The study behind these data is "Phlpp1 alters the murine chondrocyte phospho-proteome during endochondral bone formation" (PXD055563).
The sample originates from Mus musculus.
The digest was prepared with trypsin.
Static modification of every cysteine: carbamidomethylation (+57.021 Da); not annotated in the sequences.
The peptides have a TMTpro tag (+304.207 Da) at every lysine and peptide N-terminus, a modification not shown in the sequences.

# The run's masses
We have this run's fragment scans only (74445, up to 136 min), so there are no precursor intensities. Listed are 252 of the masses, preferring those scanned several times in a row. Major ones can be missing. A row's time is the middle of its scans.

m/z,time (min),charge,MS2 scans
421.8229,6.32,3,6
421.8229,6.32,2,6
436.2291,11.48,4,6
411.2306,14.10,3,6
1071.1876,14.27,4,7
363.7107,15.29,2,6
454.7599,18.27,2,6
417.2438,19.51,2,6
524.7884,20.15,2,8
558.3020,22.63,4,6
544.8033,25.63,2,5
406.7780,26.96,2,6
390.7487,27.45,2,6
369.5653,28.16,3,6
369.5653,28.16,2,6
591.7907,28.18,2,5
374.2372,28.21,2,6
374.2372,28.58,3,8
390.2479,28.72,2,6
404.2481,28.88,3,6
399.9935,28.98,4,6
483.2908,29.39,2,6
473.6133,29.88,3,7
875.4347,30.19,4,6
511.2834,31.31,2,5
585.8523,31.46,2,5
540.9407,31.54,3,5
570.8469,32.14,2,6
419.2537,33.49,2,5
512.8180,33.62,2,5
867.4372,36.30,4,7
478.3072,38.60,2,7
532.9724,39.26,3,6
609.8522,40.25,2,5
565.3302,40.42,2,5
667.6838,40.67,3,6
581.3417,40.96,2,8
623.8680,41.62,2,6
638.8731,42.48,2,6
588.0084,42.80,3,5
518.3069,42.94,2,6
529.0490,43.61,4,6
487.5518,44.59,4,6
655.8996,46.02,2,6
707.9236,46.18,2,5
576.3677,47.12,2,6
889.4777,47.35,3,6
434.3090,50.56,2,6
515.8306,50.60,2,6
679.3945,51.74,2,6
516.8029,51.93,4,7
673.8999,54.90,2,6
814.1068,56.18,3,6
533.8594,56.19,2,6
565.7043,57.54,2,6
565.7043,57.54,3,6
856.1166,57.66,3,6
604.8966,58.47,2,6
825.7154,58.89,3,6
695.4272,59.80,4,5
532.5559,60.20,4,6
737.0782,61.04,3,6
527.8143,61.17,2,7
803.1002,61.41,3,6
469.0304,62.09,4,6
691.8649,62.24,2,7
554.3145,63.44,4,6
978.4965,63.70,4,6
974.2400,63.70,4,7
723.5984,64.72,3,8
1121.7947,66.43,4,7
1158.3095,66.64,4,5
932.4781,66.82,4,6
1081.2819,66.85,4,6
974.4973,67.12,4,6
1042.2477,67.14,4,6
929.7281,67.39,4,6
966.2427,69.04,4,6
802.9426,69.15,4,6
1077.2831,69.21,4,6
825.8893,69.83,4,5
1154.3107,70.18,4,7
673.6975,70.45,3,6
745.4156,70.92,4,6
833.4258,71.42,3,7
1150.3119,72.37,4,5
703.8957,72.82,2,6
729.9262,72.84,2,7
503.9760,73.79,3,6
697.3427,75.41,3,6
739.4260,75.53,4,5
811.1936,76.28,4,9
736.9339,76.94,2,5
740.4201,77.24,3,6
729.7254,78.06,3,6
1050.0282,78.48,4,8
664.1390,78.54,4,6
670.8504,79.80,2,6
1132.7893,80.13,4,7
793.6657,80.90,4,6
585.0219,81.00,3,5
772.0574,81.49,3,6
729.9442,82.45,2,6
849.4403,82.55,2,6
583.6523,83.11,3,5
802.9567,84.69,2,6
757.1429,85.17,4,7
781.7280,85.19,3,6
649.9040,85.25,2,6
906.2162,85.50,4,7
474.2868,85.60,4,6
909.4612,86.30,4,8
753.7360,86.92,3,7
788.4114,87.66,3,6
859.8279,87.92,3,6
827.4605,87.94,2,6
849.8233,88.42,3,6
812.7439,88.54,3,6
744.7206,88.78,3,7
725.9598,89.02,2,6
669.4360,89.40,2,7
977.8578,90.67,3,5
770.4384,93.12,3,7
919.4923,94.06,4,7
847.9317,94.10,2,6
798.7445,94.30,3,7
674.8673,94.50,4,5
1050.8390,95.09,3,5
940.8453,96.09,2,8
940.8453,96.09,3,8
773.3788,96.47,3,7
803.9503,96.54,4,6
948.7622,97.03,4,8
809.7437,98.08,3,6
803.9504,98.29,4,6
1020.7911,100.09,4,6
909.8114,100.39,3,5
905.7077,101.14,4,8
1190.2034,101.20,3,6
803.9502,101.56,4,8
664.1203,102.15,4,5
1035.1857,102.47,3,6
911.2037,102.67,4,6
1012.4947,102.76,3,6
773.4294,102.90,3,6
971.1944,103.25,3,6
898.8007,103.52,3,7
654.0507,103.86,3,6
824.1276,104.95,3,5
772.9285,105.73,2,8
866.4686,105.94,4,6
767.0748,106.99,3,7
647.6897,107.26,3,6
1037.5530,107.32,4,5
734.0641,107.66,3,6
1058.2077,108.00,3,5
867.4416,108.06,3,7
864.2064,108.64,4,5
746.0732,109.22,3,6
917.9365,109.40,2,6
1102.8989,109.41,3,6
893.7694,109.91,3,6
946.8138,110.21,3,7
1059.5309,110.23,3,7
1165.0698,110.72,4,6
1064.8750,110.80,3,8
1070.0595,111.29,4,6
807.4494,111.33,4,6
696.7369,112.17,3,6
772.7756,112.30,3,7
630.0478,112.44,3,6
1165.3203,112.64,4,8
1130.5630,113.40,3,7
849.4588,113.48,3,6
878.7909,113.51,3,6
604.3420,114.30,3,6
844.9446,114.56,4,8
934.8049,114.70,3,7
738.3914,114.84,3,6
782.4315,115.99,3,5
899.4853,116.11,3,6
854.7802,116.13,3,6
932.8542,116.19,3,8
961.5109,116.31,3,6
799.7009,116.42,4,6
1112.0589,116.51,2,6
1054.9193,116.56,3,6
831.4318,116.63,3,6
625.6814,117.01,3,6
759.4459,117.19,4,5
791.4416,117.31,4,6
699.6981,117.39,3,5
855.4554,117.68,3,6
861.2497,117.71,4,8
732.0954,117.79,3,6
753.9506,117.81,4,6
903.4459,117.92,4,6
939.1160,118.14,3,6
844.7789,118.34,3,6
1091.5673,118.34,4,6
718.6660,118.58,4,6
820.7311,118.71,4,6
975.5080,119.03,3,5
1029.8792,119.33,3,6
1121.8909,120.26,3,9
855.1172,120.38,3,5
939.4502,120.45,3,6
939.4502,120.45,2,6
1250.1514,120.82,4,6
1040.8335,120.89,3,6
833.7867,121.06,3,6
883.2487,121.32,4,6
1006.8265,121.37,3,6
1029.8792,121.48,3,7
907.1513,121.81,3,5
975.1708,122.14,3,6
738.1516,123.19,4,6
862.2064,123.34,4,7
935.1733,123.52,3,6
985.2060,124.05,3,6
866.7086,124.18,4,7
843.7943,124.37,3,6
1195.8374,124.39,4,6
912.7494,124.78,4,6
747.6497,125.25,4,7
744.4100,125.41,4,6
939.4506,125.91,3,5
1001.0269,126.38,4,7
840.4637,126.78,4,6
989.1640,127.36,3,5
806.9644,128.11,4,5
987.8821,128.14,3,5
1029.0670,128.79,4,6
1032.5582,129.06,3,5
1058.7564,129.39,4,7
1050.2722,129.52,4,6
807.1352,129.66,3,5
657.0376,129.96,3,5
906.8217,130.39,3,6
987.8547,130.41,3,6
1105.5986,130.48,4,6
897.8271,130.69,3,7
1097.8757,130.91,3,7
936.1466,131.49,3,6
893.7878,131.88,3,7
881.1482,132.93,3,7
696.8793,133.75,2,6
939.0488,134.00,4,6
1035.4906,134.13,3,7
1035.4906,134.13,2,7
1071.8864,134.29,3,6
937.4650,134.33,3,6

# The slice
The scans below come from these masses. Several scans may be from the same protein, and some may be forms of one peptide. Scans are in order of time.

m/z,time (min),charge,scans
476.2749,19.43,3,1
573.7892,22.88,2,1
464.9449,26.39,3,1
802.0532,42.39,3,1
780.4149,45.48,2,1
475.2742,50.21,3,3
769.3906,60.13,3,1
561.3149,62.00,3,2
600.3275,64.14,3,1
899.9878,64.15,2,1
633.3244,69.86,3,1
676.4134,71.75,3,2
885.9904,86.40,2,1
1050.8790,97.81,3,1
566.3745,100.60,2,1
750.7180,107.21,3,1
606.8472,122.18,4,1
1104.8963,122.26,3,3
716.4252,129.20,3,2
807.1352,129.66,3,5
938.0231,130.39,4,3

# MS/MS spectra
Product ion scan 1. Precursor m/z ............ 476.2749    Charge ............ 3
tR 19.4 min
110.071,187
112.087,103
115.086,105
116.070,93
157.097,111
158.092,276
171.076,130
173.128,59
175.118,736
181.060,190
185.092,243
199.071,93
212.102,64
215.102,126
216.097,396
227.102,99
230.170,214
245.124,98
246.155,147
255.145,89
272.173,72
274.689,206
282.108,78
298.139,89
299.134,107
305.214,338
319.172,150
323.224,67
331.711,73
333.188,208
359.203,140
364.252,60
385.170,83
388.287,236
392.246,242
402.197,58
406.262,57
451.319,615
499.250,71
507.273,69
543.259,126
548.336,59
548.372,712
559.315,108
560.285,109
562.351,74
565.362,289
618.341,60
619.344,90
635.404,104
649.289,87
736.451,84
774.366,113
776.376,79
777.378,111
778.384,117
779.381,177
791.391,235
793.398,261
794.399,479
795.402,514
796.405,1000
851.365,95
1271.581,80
Explained peaks: no ion series assigned
Sequence: no confident match

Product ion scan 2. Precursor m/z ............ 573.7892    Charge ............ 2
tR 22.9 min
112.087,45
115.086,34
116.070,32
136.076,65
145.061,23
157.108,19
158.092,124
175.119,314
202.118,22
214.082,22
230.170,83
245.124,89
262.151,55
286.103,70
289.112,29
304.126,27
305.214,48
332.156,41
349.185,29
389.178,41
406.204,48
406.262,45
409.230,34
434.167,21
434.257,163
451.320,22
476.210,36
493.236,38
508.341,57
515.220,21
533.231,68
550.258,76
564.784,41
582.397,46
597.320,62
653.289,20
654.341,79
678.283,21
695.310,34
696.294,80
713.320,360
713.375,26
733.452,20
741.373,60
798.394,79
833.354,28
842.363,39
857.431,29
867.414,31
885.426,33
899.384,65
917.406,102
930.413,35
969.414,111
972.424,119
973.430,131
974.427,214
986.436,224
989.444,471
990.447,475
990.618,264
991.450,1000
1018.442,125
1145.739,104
Explained peaks: 175.119 (y1 +R), 262.151 (y2 +S), 349.185 (y3 +S), 406.204 (y4 +G), 493.236 (y5 +S), 550.258 (y6 +G), 713.320 (y7 +Y), 434.257 (b1 +E), 597.320 (b2 +Y), 654.341 (b3 +G), 741.373 (b4 +S), 798.394 (b5 +G), 885.426 (b6 +S), 157.108 (y1-H2O), 158.092 (y1-NH3), 245.124 (y2-NH3), 332.156 (y3-NH3), 389.178 (y4-NH3), 476.210 (y5-NH3), 533.231 (y6-NH3), 695.310 (y7-H2O), 696.294 (y7-NH3), 867.414 (b6-H2O), 406.262 (a1), 713.375 (a4), 857.431 (a6), 564.784 (p-H2O++), 289.112 (internal GSGS), 112.087 (imm. R-NH3), 136.076 (imm. Y), 305.214 (tag ion)
Sequence: EYGSGSSR
Confidence in the match: 0.99

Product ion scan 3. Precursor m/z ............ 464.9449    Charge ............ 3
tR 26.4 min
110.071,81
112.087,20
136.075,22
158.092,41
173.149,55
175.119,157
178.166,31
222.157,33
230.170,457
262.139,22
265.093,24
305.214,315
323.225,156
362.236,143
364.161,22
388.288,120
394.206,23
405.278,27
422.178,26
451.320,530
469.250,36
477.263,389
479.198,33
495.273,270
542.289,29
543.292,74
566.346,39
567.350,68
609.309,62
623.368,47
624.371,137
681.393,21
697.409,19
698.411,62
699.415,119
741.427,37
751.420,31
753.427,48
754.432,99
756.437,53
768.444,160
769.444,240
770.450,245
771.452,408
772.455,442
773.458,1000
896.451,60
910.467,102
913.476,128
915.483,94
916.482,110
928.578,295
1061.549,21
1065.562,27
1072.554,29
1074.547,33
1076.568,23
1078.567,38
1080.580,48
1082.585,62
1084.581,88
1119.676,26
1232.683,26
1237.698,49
Explained peaks: 451.320 (y1 +K), 566.346 (y2 +D), 623.368 (y3 +G), 699.415 (b3 +RTH), 915.483 (y6-NH3), 753.427 (b4-NH3), 110.071 (imm. H), 112.087 (imm. R-NH3), 305.214 (tag ion)
Sequence: RTHAGDK
Confidence in the match: 0.40

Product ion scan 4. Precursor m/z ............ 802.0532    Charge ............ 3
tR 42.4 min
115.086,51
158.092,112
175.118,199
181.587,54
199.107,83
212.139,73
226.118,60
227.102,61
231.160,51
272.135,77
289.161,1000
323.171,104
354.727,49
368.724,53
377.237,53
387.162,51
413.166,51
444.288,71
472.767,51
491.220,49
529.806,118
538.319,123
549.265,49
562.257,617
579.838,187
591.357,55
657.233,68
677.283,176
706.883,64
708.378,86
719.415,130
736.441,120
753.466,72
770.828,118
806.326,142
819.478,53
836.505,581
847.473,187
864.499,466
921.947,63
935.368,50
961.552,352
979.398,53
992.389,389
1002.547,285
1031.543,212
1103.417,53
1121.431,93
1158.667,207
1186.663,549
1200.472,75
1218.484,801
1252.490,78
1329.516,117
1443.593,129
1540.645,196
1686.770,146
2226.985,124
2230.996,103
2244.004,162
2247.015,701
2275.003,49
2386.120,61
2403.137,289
Explained peaks: 175.118 (y1 +R), 289.161 (y3 +GG), 491.220 (y5 +SD), 562.257 (y6 +A), 677.283 (y7 +D), 806.326 (y8 +E), 935.368 (y9 +E), 992.389 (y10 +G), 1121.431 (y11 +E), 1218.484 (y12 +P), 1443.593 (y14 +PQ), 1540.645 (y15 +P), 770.828 (y15++), 231.160 (b1++ +R), 736.441 (b3 +FQ), 368.724 (b3++), 864.499 (b4 +Q), 961.552 (b5 +P), 529.806 (b6++ +P), 1186.663 (b7 +Q), 706.883 (b9++ +PE), 921.947 (b13++), 158.092 (y1-NH3), 272.135 (y3-NH3), 387.162 (y4-NH3), 1103.417 (y11-H2O), 1200.472 (y12-H2O), 1329.516 (y13-NH3), 591.357 (b2-NH3), 719.415 (b3-NH3), 847.473 (b4-NH3), 472.767 (b5-NH3++), 836.505 (a4), 1158.667 (a7), 199.107 (internal PE-CO), 226.118 (internal QP), 227.102 (internal PE), 323.171 (internal QPP), 413.166 (internal PEGE), 549.265 (internal PPQPE), 657.233 (internal PEGEED)
Sequence: RFQQPPQPEGEEDASDGGR
Confidence in the match: 0.99

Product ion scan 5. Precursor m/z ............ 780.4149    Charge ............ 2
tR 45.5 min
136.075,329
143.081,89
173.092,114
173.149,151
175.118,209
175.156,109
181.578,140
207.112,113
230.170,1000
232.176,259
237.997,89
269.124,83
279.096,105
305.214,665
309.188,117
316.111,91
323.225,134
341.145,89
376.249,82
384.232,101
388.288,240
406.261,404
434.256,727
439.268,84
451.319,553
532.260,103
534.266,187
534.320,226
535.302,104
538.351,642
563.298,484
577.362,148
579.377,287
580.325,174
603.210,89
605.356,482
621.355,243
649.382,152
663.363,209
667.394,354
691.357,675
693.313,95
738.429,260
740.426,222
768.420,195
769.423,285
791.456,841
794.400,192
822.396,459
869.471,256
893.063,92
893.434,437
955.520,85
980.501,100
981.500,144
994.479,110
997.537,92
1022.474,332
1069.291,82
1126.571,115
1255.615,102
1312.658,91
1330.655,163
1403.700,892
Explained peaks: 451.319 (y1 +K), 538.351 (y2 +S), 667.394 (y3 +E), 738.429 (y4 +A), 869.471 (y5 +M), 997.537 (y6 +Q), 1126.571 (y7 +E), 434.256 (b1 +E), 563.298 (b2 +E), 691.357 (b3 +Q), 822.396 (b4 +M), 893.434 (b5 +A), 1022.474 (b6 +E), 649.382 (y3-H2O), 980.501 (y6-NH3), 406.261 (a1), 535.302 (a2), 663.363 (a3), 794.400 (a4), 994.479 (a6), 305.214 (tag ion)
Sequence: EEQMAESK
Confidence in the match: 0.99

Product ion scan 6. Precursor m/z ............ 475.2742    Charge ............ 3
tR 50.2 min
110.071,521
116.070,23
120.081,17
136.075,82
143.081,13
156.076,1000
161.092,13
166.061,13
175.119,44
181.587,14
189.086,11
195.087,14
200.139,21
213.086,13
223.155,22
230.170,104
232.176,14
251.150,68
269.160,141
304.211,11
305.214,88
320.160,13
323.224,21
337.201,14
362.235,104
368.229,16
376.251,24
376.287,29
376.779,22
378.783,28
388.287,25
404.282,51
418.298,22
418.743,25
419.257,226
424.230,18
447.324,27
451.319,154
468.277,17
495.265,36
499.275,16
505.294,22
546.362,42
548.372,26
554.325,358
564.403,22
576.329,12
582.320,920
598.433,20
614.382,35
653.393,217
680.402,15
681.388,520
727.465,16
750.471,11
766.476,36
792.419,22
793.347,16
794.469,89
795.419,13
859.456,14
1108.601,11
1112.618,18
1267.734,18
Explained peaks: no ion series assigned
Sequence: no reliable match

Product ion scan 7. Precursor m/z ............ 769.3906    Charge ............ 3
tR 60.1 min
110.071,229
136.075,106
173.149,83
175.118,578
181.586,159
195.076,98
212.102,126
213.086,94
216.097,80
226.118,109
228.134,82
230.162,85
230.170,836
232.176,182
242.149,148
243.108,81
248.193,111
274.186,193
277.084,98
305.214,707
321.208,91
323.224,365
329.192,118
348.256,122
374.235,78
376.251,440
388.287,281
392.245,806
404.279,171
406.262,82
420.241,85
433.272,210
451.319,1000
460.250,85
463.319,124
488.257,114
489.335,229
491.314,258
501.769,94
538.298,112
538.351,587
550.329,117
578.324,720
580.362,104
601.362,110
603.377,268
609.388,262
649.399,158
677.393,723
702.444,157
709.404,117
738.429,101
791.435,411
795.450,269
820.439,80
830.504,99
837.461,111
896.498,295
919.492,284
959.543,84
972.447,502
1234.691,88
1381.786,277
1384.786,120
Explained peaks: 451.319 (y1 +K), 538.351 (y2 +S), 609.388 (y3 +A), 738.429 (y4 +E), 795.450 (y5 +G), 896.498 (y6 +T), 392.245 (b1 +S), 578.324 (b2 +W), 677.393 (b3 +V), 791.435 (b4 +N), 919.492 (b5 +Q), 550.329 (a2), 649.399 (a3), 305.214 (tag ion)
Sequence: SWVNQM[Oxidation]ESQTGEASK
Confidence in the match: 0.99
Likely also present: AINVQEEK (2+, m/z 769.96): 489.335 (b2), 580.362 (y2), 603.377 (b3), 702.444 (b4), 709.404 (y3), 830.504 (b5), 837.461 (y4), 959.543 (b6)

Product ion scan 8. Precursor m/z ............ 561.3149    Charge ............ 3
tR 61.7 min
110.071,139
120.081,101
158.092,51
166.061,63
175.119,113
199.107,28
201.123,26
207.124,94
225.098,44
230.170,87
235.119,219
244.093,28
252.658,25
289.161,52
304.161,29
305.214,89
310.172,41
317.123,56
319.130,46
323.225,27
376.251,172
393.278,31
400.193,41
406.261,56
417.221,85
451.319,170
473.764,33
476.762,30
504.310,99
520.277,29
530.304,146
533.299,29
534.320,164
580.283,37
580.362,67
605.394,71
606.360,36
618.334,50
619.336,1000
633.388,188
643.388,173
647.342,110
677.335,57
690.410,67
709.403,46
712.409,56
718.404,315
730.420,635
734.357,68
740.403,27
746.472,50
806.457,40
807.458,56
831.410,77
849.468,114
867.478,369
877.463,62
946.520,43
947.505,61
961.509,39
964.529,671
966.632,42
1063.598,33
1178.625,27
Explained peaks: 175.119 (y1 +R), 289.161 (y3 +GG), 417.221 (y4 +Q), 530.304 (y5 +L), 643.388 (y6 +L), 730.420 (y7 +S), 867.478 (y8 +H), 964.529 (y9 +P), 1063.598 (y10 +V), 1178.625 (y11 +D), 376.251 (b1 +A), 504.310 (b2 +Q), 619.336 (b3 +D), 718.404 (b4 +V), 476.762 (b6++ +PH), 520.277 (b7++ +S), 158.092 (y1-NH3), 400.193 (y4-NH3), 712.409 (y7-H2O), 849.468 (y8-H2O), 946.520 (y9-H2O), 947.505 (y9-NH3), 473.764 (y9-H2O++), 690.410 (a4), 201.123 (internal SL), 207.124 (internal PH-CO), 225.098 (internal HS), 235.119 (internal PH), 244.093 (internal QD), 110.071 (imm. H), 305.214 (tag ion)
Sequence: AQDVPHSLLQGGR
Confidence in the match: 0.99

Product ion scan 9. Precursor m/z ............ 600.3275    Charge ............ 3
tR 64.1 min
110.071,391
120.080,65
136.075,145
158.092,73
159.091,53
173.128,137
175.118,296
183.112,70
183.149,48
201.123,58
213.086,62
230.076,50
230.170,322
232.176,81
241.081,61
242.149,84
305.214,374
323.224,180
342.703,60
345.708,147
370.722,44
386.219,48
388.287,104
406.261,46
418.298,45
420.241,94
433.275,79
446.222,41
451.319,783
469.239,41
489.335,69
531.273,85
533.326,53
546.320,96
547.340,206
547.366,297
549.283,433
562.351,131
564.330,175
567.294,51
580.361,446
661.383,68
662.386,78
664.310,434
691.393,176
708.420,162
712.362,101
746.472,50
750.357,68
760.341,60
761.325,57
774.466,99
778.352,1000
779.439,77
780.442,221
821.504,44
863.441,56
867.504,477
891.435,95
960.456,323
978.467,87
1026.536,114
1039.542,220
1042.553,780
Explained peaks: 451.319 (y1 +K), 580.361 (y2 +E), 708.420 (y3 +Q), 821.504 (y4 +L), 549.283 (b2 +ED), 664.310 (b3 +N[Deamidated]), 778.352 (b4 +N), 891.435 (b5 +L), 978.467 (b6 +S), 562.351 (y2-H2O), 691.393 (y3-NH3), 345.708 (y3-H2O++), 531.273 (b2-H2O), 760.341 (b4-H2O), 761.325 (b4-NH3), 960.456 (b6-H2O), 406.261 (a1), 750.357 (a4), 863.441 (a5), 173.128 (internal LS-CO), 183.112 (internal LS-H2O), 201.123 (internal LS), 230.076 (internal N[Deamidated]N), 242.149 (internal LQ), 305.214 (tag ion)
Sequence: EDN[Deamidated]NLSLQEK
Confidence in the match: 0.98

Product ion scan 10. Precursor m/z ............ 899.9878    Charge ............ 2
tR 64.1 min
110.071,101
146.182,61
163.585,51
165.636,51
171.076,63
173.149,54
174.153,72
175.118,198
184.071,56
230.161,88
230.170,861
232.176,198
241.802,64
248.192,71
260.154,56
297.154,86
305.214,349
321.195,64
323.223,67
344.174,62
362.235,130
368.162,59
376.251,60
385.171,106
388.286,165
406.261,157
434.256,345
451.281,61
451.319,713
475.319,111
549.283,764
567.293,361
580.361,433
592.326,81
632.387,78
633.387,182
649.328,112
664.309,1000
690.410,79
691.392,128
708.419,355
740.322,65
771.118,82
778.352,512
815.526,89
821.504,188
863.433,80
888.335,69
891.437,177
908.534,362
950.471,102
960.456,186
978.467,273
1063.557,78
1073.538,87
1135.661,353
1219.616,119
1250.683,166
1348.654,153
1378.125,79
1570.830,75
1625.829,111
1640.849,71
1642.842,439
The same neutral mass as scan 9, at another charge and at about the same time. Recurring here: that scan's b3, b4, b5, b6, y1, y2, y3 and y4.
Explained peaks: 451.319 (y1 +K), 580.361 (y2 +E), 708.419 (y3 +Q), 821.504 (y4 +L), 908.534 (y5 +S), 1135.661 (y7 +NL), 1250.683 (y8 +N[Deamidated]), 434.256 (b1 +E), 549.283 (b2 +D), 664.309 (b3 +N[Deamidated]), 778.352 (b4 +N), 891.437 (b5 +L), 978.467 (b6 +S), 1219.616 (b8 +LQ), 1348.654 (b9 +E), 690.410 (y3-H2O), 691.392 (y3-NH3), 960.456 (b6-H2O), 1073.538 (b7-H2O), 406.261 (a1), 950.471 (a6), 305.214 (tag ion)
Sequence: EDN[Deamidated]NLSLQEK
Confidence in the match: 0.99

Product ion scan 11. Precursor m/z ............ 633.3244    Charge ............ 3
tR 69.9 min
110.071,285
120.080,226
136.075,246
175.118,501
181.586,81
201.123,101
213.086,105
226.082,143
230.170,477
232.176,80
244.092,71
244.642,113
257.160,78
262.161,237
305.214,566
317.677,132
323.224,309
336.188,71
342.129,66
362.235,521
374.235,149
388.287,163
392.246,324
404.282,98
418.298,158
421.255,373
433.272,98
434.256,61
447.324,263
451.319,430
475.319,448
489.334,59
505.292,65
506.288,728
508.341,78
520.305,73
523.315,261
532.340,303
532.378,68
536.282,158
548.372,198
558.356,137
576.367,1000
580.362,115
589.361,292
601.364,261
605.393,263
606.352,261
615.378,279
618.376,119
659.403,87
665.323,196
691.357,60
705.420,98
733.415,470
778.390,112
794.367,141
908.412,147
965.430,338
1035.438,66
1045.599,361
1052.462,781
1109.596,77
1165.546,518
Explained peaks: 175.118 (y1 +R), 421.255 (y3 +FV), 536.282 (y4 +D), 665.323 (y5 +E), 794.367 (y6 +E), 908.412 (y7 +N), 965.430 (y8 +G), 1052.462 (y9 +S), 1165.546 (y10 +L), 392.246 (b1 +S), 506.288 (b2 +N), 733.415 (b4 +QV), 257.160 (y2-NH3), 1035.438 (y9-NH3), 606.352 (a3), 705.420 (a4), 120.080 (imm. F), 305.214 (tag ion)
Sequence: SNQVLSGNEEDFVR
Confidence in the match: 0.99

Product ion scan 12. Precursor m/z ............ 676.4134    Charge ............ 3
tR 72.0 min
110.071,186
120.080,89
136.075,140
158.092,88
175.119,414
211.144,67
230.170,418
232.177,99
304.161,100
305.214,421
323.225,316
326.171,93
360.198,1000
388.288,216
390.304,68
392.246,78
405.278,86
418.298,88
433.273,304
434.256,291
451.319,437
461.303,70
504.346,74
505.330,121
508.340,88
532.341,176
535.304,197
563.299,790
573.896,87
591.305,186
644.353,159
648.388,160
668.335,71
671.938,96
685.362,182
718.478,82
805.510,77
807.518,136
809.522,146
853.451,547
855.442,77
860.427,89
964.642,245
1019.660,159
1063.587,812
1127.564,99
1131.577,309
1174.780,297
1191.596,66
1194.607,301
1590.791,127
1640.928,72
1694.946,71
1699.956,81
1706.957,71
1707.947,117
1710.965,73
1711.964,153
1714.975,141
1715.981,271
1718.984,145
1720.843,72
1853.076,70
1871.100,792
Explained peaks: 175.119 (y1 +R), 360.198 (y3 +GQ), 685.362 (y6 +PLD), 853.451 (y8 +PA), 1063.587 (y10 +PL), 433.273 (b1 +Q), 532.341 (b2 +V), 964.642 (b3 +K), 1174.780 (b5 +PL), 671.938 (b7++ +PA), 158.092 (y1-NH3), 668.335 (y6-NH3), 405.278 (a1), 504.346 (a2), 326.171 (internal PLD), 305.214 (tag ion)
Sequence: QVKPLPAPLDGQR
Confidence in the match: 0.99

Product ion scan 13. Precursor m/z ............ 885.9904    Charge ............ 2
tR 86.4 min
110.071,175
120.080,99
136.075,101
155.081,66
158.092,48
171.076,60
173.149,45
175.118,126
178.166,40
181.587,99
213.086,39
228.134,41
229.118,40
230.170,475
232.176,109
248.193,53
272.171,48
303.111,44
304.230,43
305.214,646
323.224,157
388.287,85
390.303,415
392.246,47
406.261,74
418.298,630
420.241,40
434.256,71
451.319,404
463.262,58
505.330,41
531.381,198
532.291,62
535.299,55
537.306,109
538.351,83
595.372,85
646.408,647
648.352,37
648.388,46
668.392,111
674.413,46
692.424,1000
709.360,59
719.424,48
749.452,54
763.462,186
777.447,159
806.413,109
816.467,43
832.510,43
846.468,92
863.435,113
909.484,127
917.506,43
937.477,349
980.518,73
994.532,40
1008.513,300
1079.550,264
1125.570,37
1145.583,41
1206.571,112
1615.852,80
Explained peaks: 451.319 (y1 +K), 538.351 (y2 +S), 595.372 (y3 +G), 692.424 (y4 +P), 763.462 (y5 +A), 994.532 (y7 +CA), 1125.570 (y8 +M), 418.298 (b1 +I), 531.381 (b2 +L), 646.408 (b3 +D), 777.447 (b4 +M), 937.477 (b5 +C), 1008.513 (b6 +A), 1079.550 (b7 +A), 674.413 (y4-H2O), 390.303 (a1), 749.452 (a4), 909.484 (a5), 980.518 (a6), 155.081 (internal PG), 229.118 (internal LD), 303.111 (internal CAA), 305.214 (tag ion)
Sequence: ILDMCAAPGSK
Confidence in the match: 0.99

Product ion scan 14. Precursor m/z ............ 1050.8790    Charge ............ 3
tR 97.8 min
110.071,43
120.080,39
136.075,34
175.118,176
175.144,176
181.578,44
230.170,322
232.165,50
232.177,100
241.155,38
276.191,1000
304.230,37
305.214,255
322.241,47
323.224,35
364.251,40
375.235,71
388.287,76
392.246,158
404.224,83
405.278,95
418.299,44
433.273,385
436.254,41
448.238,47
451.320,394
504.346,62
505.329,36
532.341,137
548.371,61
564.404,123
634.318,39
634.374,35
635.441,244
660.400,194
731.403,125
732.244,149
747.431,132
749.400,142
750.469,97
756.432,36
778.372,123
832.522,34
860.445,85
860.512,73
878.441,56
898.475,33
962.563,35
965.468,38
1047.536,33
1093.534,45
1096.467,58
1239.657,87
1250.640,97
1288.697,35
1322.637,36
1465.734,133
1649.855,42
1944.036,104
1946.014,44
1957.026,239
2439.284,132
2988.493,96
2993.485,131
Explained peaks: 175.118 (y1 +R), 375.235 (y3 +SL), 731.403 (y6 +NLE), 860.445 (y7 +E), 1322.637 (y20++), 392.246 (b1 +S), 505.329 (b2 +L), 634.374 (b3 +E), 749.400 (b4 +D), 878.441 (b5 +E), 965.468 (b6 +S), 1093.534 (b7 +Q), 364.251 (a1), 120.080 (imm. F), 305.214 (tag ion)
Sequence: SLEDESQETFGSLEKENLESLR selected as M+2
Confidence in the match: 0.90

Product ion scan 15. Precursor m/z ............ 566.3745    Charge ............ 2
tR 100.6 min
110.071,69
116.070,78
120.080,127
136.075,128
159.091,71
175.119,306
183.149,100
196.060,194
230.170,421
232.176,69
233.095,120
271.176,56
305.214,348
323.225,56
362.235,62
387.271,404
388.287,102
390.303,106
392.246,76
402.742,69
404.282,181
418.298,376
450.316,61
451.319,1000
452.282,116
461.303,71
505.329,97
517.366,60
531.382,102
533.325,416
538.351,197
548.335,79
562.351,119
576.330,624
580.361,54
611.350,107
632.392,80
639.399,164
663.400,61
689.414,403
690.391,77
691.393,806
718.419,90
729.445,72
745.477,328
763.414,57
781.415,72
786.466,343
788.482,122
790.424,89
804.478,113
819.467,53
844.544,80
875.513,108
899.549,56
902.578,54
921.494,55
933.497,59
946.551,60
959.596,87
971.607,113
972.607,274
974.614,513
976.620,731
Explained peaks: 175.119 (y1 +R), 387.271 (y3 +VI), 418.298 (b1 +L), 517.366 (b2 +V), 745.477 (b4 +ID), 844.544 (b5 +V), 271.176 (y2-NH3), 390.303 (a1), 305.214 (tag ion)
Sequence: LVIDVIR
Confidence in the match: 0.25
Competing matches: LIVDVIR (0.20); VLDLVLR (0.10)
Different peptides fit this precursor.
Likely also present: SLGEIAALTSK (3+, m/z 566.68): 451.319 (y1), 505.329 (b2), 538.351 (y2), 562.351 (b3), 639.399 (y3), 691.393 (b4), 804.478 (b5), 875.513 (b6), 946.551 (b7)

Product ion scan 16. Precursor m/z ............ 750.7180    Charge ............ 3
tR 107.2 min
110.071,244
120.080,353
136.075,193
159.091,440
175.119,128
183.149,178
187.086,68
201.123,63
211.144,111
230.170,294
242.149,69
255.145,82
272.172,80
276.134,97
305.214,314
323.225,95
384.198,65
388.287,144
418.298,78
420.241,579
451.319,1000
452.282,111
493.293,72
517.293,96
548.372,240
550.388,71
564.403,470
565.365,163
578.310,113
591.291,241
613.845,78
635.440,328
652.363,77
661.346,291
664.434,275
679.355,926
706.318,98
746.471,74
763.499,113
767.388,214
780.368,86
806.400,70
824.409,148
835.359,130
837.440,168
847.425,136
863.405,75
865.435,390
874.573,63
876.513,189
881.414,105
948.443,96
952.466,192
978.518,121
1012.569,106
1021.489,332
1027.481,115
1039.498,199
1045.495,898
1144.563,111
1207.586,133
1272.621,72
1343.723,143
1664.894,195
Explained peaks: 175.119 (y1 +R), 272.172 (y2 +P), 591.291 (y5 +TMS), 706.318 (y6 +D), 835.359 (y7 +E), 948.443 (y8 +L), 1045.495 (y9 +P), 1144.563 (y10 +V), 1272.621 (y11 +Q), 420.241 (b1 +D), 578.310 (b3 +AS), 679.355 (b4 +T), 865.435 (b5 +W), 978.518 (b6 +I), 255.145 (y2-NH3), 1027.481 (y9-H2O), 661.346 (b4-H2O), 847.425 (b5-H2O), 837.440 (a5), 159.091 (imm. W), 305.214 (tag ion)
Sequence: DASTWIQVPLEDTMSPR
Confidence in the match: 0.99
Likely also present: DPYSGQSVSLFQALK (3+, m/z 750.09): 451.319 (y1), 517.293 (b2), 564.403 (y2), 635.440 (y3), 763.499 (y4), 767.388 (b4), 824.409 (b5), 952.466 (b6), 1039.498 (b7)

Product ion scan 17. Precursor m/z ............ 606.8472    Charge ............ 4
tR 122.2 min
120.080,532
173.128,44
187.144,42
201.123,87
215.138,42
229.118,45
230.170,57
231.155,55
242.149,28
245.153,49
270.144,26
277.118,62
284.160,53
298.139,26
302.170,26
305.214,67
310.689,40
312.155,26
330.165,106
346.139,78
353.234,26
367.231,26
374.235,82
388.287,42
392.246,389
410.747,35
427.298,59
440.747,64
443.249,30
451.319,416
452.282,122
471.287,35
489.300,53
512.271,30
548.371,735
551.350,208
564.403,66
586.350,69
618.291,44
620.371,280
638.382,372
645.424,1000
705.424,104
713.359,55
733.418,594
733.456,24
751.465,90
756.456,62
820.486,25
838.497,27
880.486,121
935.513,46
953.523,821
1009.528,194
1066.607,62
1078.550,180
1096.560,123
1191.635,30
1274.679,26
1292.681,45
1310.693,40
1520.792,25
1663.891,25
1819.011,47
Explained peaks: 451.319 (y1 +K), 548.371 (y2 +P), 645.424 (y3 +P), 392.246 (b1 +S), 489.300 (b2 +P), 586.350 (b3 +P), 733.418 (b4 +F), 880.486 (b5 +F), 1009.528 (b6 +E), 1096.560 (b7 +S), 1310.693 (b9 +LT), 756.456 (y4-NH3), 471.287 (b2-H2O), 1078.550 (b7-H2O), 1191.635 (b8-H2O), 1292.681 (b9-H2O), 1520.792 (b11-H2O), 705.424 (a4), 173.128 (internal SL-CO), 187.144 (internal LT-CO), 201.123 (internal SL), 215.138 (internal LT), 229.118 (internal LD), 242.149 (internal LQ), 277.118 (internal FE), 284.160 (internal SLT-H2O), 302.170 (internal SLT), 312.155 (internal ESL-H2O), 330.165 (internal ESL), 443.249 (internal LTLD), 618.291 (internal PPFFE), 120.080 (imm. F), 305.214 (tag ion)
Sequence: SPPFFESLTLDLQPPK
Confidence in the match: 0.99

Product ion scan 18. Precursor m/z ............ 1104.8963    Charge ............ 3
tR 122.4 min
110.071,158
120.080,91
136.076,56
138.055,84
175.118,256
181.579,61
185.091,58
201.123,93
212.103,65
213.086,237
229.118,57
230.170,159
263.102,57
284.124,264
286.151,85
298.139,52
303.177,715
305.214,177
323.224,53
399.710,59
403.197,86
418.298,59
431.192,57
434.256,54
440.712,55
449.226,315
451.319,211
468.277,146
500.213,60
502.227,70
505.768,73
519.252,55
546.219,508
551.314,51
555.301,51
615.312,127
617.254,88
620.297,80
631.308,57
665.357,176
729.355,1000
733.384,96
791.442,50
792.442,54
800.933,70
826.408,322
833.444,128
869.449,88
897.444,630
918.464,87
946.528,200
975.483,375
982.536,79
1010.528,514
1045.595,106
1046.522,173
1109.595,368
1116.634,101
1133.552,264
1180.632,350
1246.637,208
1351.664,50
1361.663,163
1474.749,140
Explained peaks: 175.118 (y1 +R), 303.177 (y2 +Q), 519.252 (y4 +TD), 620.297 (y5 +T), 733.384 (y6 +L), 918.464 (y8 +GQ), 975.483 (y9 +G), 1046.522 (y10 +A), 1133.552 (y11 +S), 1246.637 (y12 +L), 1361.663 (y13 +D), 1474.749 (y14 +I), 468.277 (b1 +Y), 615.312 (b2 +M[Oxidation]), 729.355 (b3 +N), 826.408 (b4 +P), 897.444 (b5 +A), 1010.528 (b6 +I), 1109.595 (b7 +V), 1180.632 (b8 +A), 286.151 (y2-NH3), 502.227 (y4-NH3), 551.314 (b2-CH4SO), 665.357 (b3-CH4SO), 833.444 (b5-CH4SO), 946.528 (b6-CH4SO), 1045.595 (b7-CH4SO), 1116.634 (b8-CH4SO), 869.449 (a5), 982.536 (a6), 185.091 (internal PD-CO), 201.123 (internal LS), 212.103 (internal NP), 213.086 (internal PD), 229.118 (internal DI), 263.102 (internal FD), 284.124 (internal APD), 431.192 (internal PDAF), 546.219 (internal PDAFD), 120.080 (imm. F), 136.076 (imm. Y), 305.214 (tag ion)
Sequence: YM[Oxidation]NPAIVAPDAFDIIDLSAGGQLTTDQR
Confidence in the match: 0.99

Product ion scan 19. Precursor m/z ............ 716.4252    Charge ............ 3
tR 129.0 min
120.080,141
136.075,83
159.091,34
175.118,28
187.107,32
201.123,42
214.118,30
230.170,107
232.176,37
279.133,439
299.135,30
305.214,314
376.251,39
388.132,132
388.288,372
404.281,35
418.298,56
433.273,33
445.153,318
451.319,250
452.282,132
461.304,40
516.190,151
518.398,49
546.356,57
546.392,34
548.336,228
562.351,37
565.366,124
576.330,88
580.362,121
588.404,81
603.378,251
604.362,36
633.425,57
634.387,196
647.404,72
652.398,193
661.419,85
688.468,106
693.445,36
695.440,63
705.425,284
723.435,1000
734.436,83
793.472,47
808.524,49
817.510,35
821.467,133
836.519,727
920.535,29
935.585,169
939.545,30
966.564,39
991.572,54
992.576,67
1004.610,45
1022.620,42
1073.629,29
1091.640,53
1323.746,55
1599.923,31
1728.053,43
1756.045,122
Explained peaks: 279.133 (y2 +PY), 939.545 (y5 +DKI), 452.282 (b1 +F), 565.366 (b2 +L), 652.398 (b3 +S), 723.435 (b4 +A), 836.519 (b5 +I), 935.585 (b6 +V), 1022.620 (b7 +S), 1323.746 (b10 +SVD), 1756.045 (b11 +K), 634.387 (b3-H2O), 705.425 (b4-H2O), 1004.610 (b7-H2O), 1091.640 (b8-H2O), 695.440 (a4), 808.524 (a5), 1728.053 (a11), 187.107 (internal VS), 201.123 (internal LS), 518.398 (internal KI-CO), 546.392 (internal KI), 548.336 (internal DK), 647.404 (internal VDK), 661.419 (internal DKI), 734.436 (internal SVDK), 120.080 (imm. F), 136.075 (imm. Y), 305.214 (tag ion)
Sequence: FLSAIVSSVDKIPY
Confidence in the match: 0.99

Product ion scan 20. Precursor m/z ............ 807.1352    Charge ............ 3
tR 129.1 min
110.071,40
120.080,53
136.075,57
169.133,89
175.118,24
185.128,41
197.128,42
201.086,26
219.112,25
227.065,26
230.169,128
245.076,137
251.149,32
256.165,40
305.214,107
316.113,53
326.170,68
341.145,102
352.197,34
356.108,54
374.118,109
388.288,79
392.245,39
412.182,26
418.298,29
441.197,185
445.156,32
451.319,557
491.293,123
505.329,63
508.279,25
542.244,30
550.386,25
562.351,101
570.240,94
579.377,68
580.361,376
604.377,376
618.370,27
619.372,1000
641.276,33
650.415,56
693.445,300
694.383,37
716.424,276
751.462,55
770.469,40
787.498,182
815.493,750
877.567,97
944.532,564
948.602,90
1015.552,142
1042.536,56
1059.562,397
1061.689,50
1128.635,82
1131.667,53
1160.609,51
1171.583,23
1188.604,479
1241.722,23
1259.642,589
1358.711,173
Explained peaks: 451.319 (y1 +K), 580.361 (y2 +E), 693.445 (y3 +L), 877.567 (y5 +AL), 948.602 (y6 +A), 1061.689 (y7 +I), 392.245 (b1 +S), 505.329 (b2 +L), 619.372 (b3 +N), 716.424 (b4 +P), 815.493 (b5 +V), 944.532 (b6 +E), 1059.562 (b7 +D), 1188.604 (b8 +E), 1259.642 (b9 +A), 1358.711 (b10 +V), 562.351 (y2-H2O), 1042.536 (b7-NH3), 1171.583 (b8-NH3), 787.498 (a5), 1160.609 (a8), 169.133 (internal PV-CO), 185.128 (internal IA), 197.128 (internal PV), 201.086 (internal EA), 227.065 (internal ED-H2O), 245.076 (internal ED), 256.165 (internal IAA), 316.113 (internal DEA), 326.170 (internal PVE), 356.108 (internal EDE-H2O), 374.118 (internal EDE), 441.197 (internal PVED), 445.156 (internal EDEA), 570.240 (internal PVEDE), 641.276 (internal PVEDEA), 305.214 (tag ion)
Sequence: SLNPVEDEAVIAALLEK
Confidence in the match: 0.99

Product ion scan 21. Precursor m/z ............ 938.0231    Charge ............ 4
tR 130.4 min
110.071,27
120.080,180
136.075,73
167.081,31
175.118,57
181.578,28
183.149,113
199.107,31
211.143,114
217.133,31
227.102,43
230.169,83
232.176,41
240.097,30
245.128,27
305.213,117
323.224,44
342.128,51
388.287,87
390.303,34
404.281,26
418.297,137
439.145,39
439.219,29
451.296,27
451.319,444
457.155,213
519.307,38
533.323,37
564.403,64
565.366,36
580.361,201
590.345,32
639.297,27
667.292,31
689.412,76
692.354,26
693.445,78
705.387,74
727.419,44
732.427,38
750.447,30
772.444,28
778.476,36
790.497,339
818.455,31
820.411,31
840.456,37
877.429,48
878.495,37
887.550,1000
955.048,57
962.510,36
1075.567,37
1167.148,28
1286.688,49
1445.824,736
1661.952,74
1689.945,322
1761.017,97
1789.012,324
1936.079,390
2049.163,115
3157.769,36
Explained peaks: 451.319 (y1 +K), 580.361 (y2 +E), 693.445 (y3 +I), 790.497 (y4 +P), 887.550 (y5 +P), 418.297 (b1 +L), 565.366 (b2 +F), 1445.824 (b7), 1689.945 (b9 +PF), 1789.012 (b10 +V), 1936.079 (b11 +F), 2049.163 (b12 +I), 390.303 (a1), 1661.952 (a9), 1761.017 (a10), 183.149 (internal IP-CO), 199.107 (internal PE-CO), 211.143 (internal IP), 217.133 (internal PF-CO), 227.102 (internal PE), 245.128 (internal PF), 342.128 (internal EDP), 457.155 (internal PEDD), 667.292 (internal PEDDPL), 120.080 (imm. F), 305.213 (tag ion)
Sequence: LFGFKEDPFVFIPEDDPLFPPIEK
Confidence in the match: 0.99

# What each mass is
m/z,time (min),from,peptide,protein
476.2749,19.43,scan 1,unassigned,-
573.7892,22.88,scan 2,EYGSGSSR,Aco1
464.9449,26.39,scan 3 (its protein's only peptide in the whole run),RTHAGDK (only a guess),"Predicted gene 14322 (A2AW66), if the peptide is right (rests on one peptide)"
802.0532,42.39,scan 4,RFQQPPQPEGEEDASDGGR,Nsun2
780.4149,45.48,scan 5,EEQMAESK,Nes
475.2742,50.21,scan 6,unassigned,-
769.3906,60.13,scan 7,SWVNQM[Oxidation]ESQTGEASK,Iqgap1
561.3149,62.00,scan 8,AQDVPHSLLQGGR,Nes
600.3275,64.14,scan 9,EDN[Deamidated]NLSLQEK,Iqgap1
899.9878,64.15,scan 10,EDN[Deamidated]NLSLQEK,Iqgap1
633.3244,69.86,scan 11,SNQVLSGNEEDFVR,Il6st
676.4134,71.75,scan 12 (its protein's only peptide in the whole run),QVKPLPAPLDGQR,Prpf31 (rests on one peptide)
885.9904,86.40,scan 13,ILDMCAAPGSK,Nsun2
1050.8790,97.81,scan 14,SLEDESQETFGSLEKENLESLR selected as M+2,Nes
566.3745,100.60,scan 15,LVIDVIR (only a guess),"Smc1a, if the peptide is right"
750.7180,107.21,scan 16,DASTWIQVPLEDTMSPR,Il6st
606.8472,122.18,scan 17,SPPFFESLTLDLQPPK,Aco1
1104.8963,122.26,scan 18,YM[Oxidation]NPAIVAPDAFDIIDLSAGGQLTTDQR,Iqgap1
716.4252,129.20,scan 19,FLSAIVSSVDKIPY,Iqgap1
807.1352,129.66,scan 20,SLNPVEDEAVIAALLEK,Nsun2
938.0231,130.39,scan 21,LFGFKEDPFVFIPEDDPLFPPIEK,Nsun2

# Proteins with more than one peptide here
- Scans 2 and 17: 2 peptides of Cytoplasmic aconitate hydratase (Aco1, P28271). These scans cover residues 645-660 and 773-780 of its 889 residues.
- Scans 4, 13, 20 and 21: 4 peptides of RNA cytosine C(5)-methyltransferase NSUN2 (Nsun2, Q1HFZ0). These scans cover residues 9-27, 180-190, 322-338 and 511-534 of its 757 residues.
- Scans 5, 8 and 14: 3 peptides of Nestin (Nes, Q6P5H2). These scans cover residues 407-419, 992-999 and 1010-1031 of its 1864 residues.
- Scans 7, 9, 10, 18 and 19: 4 peptides of Ras GTPase-activating-like protein IQGAP1 (Iqgap1, Q9JKF1). These scans cover residues 1097-1111, 1145-1158, 1195-1222 and 1446-1455 of its 1657 residues.
- Scans 11 and 16: 2 peptides of Interleukin-6 receptor subunit beta (Il6st, Q00560). These scans cover residues 263-279 and 832-845 of its 917 residues.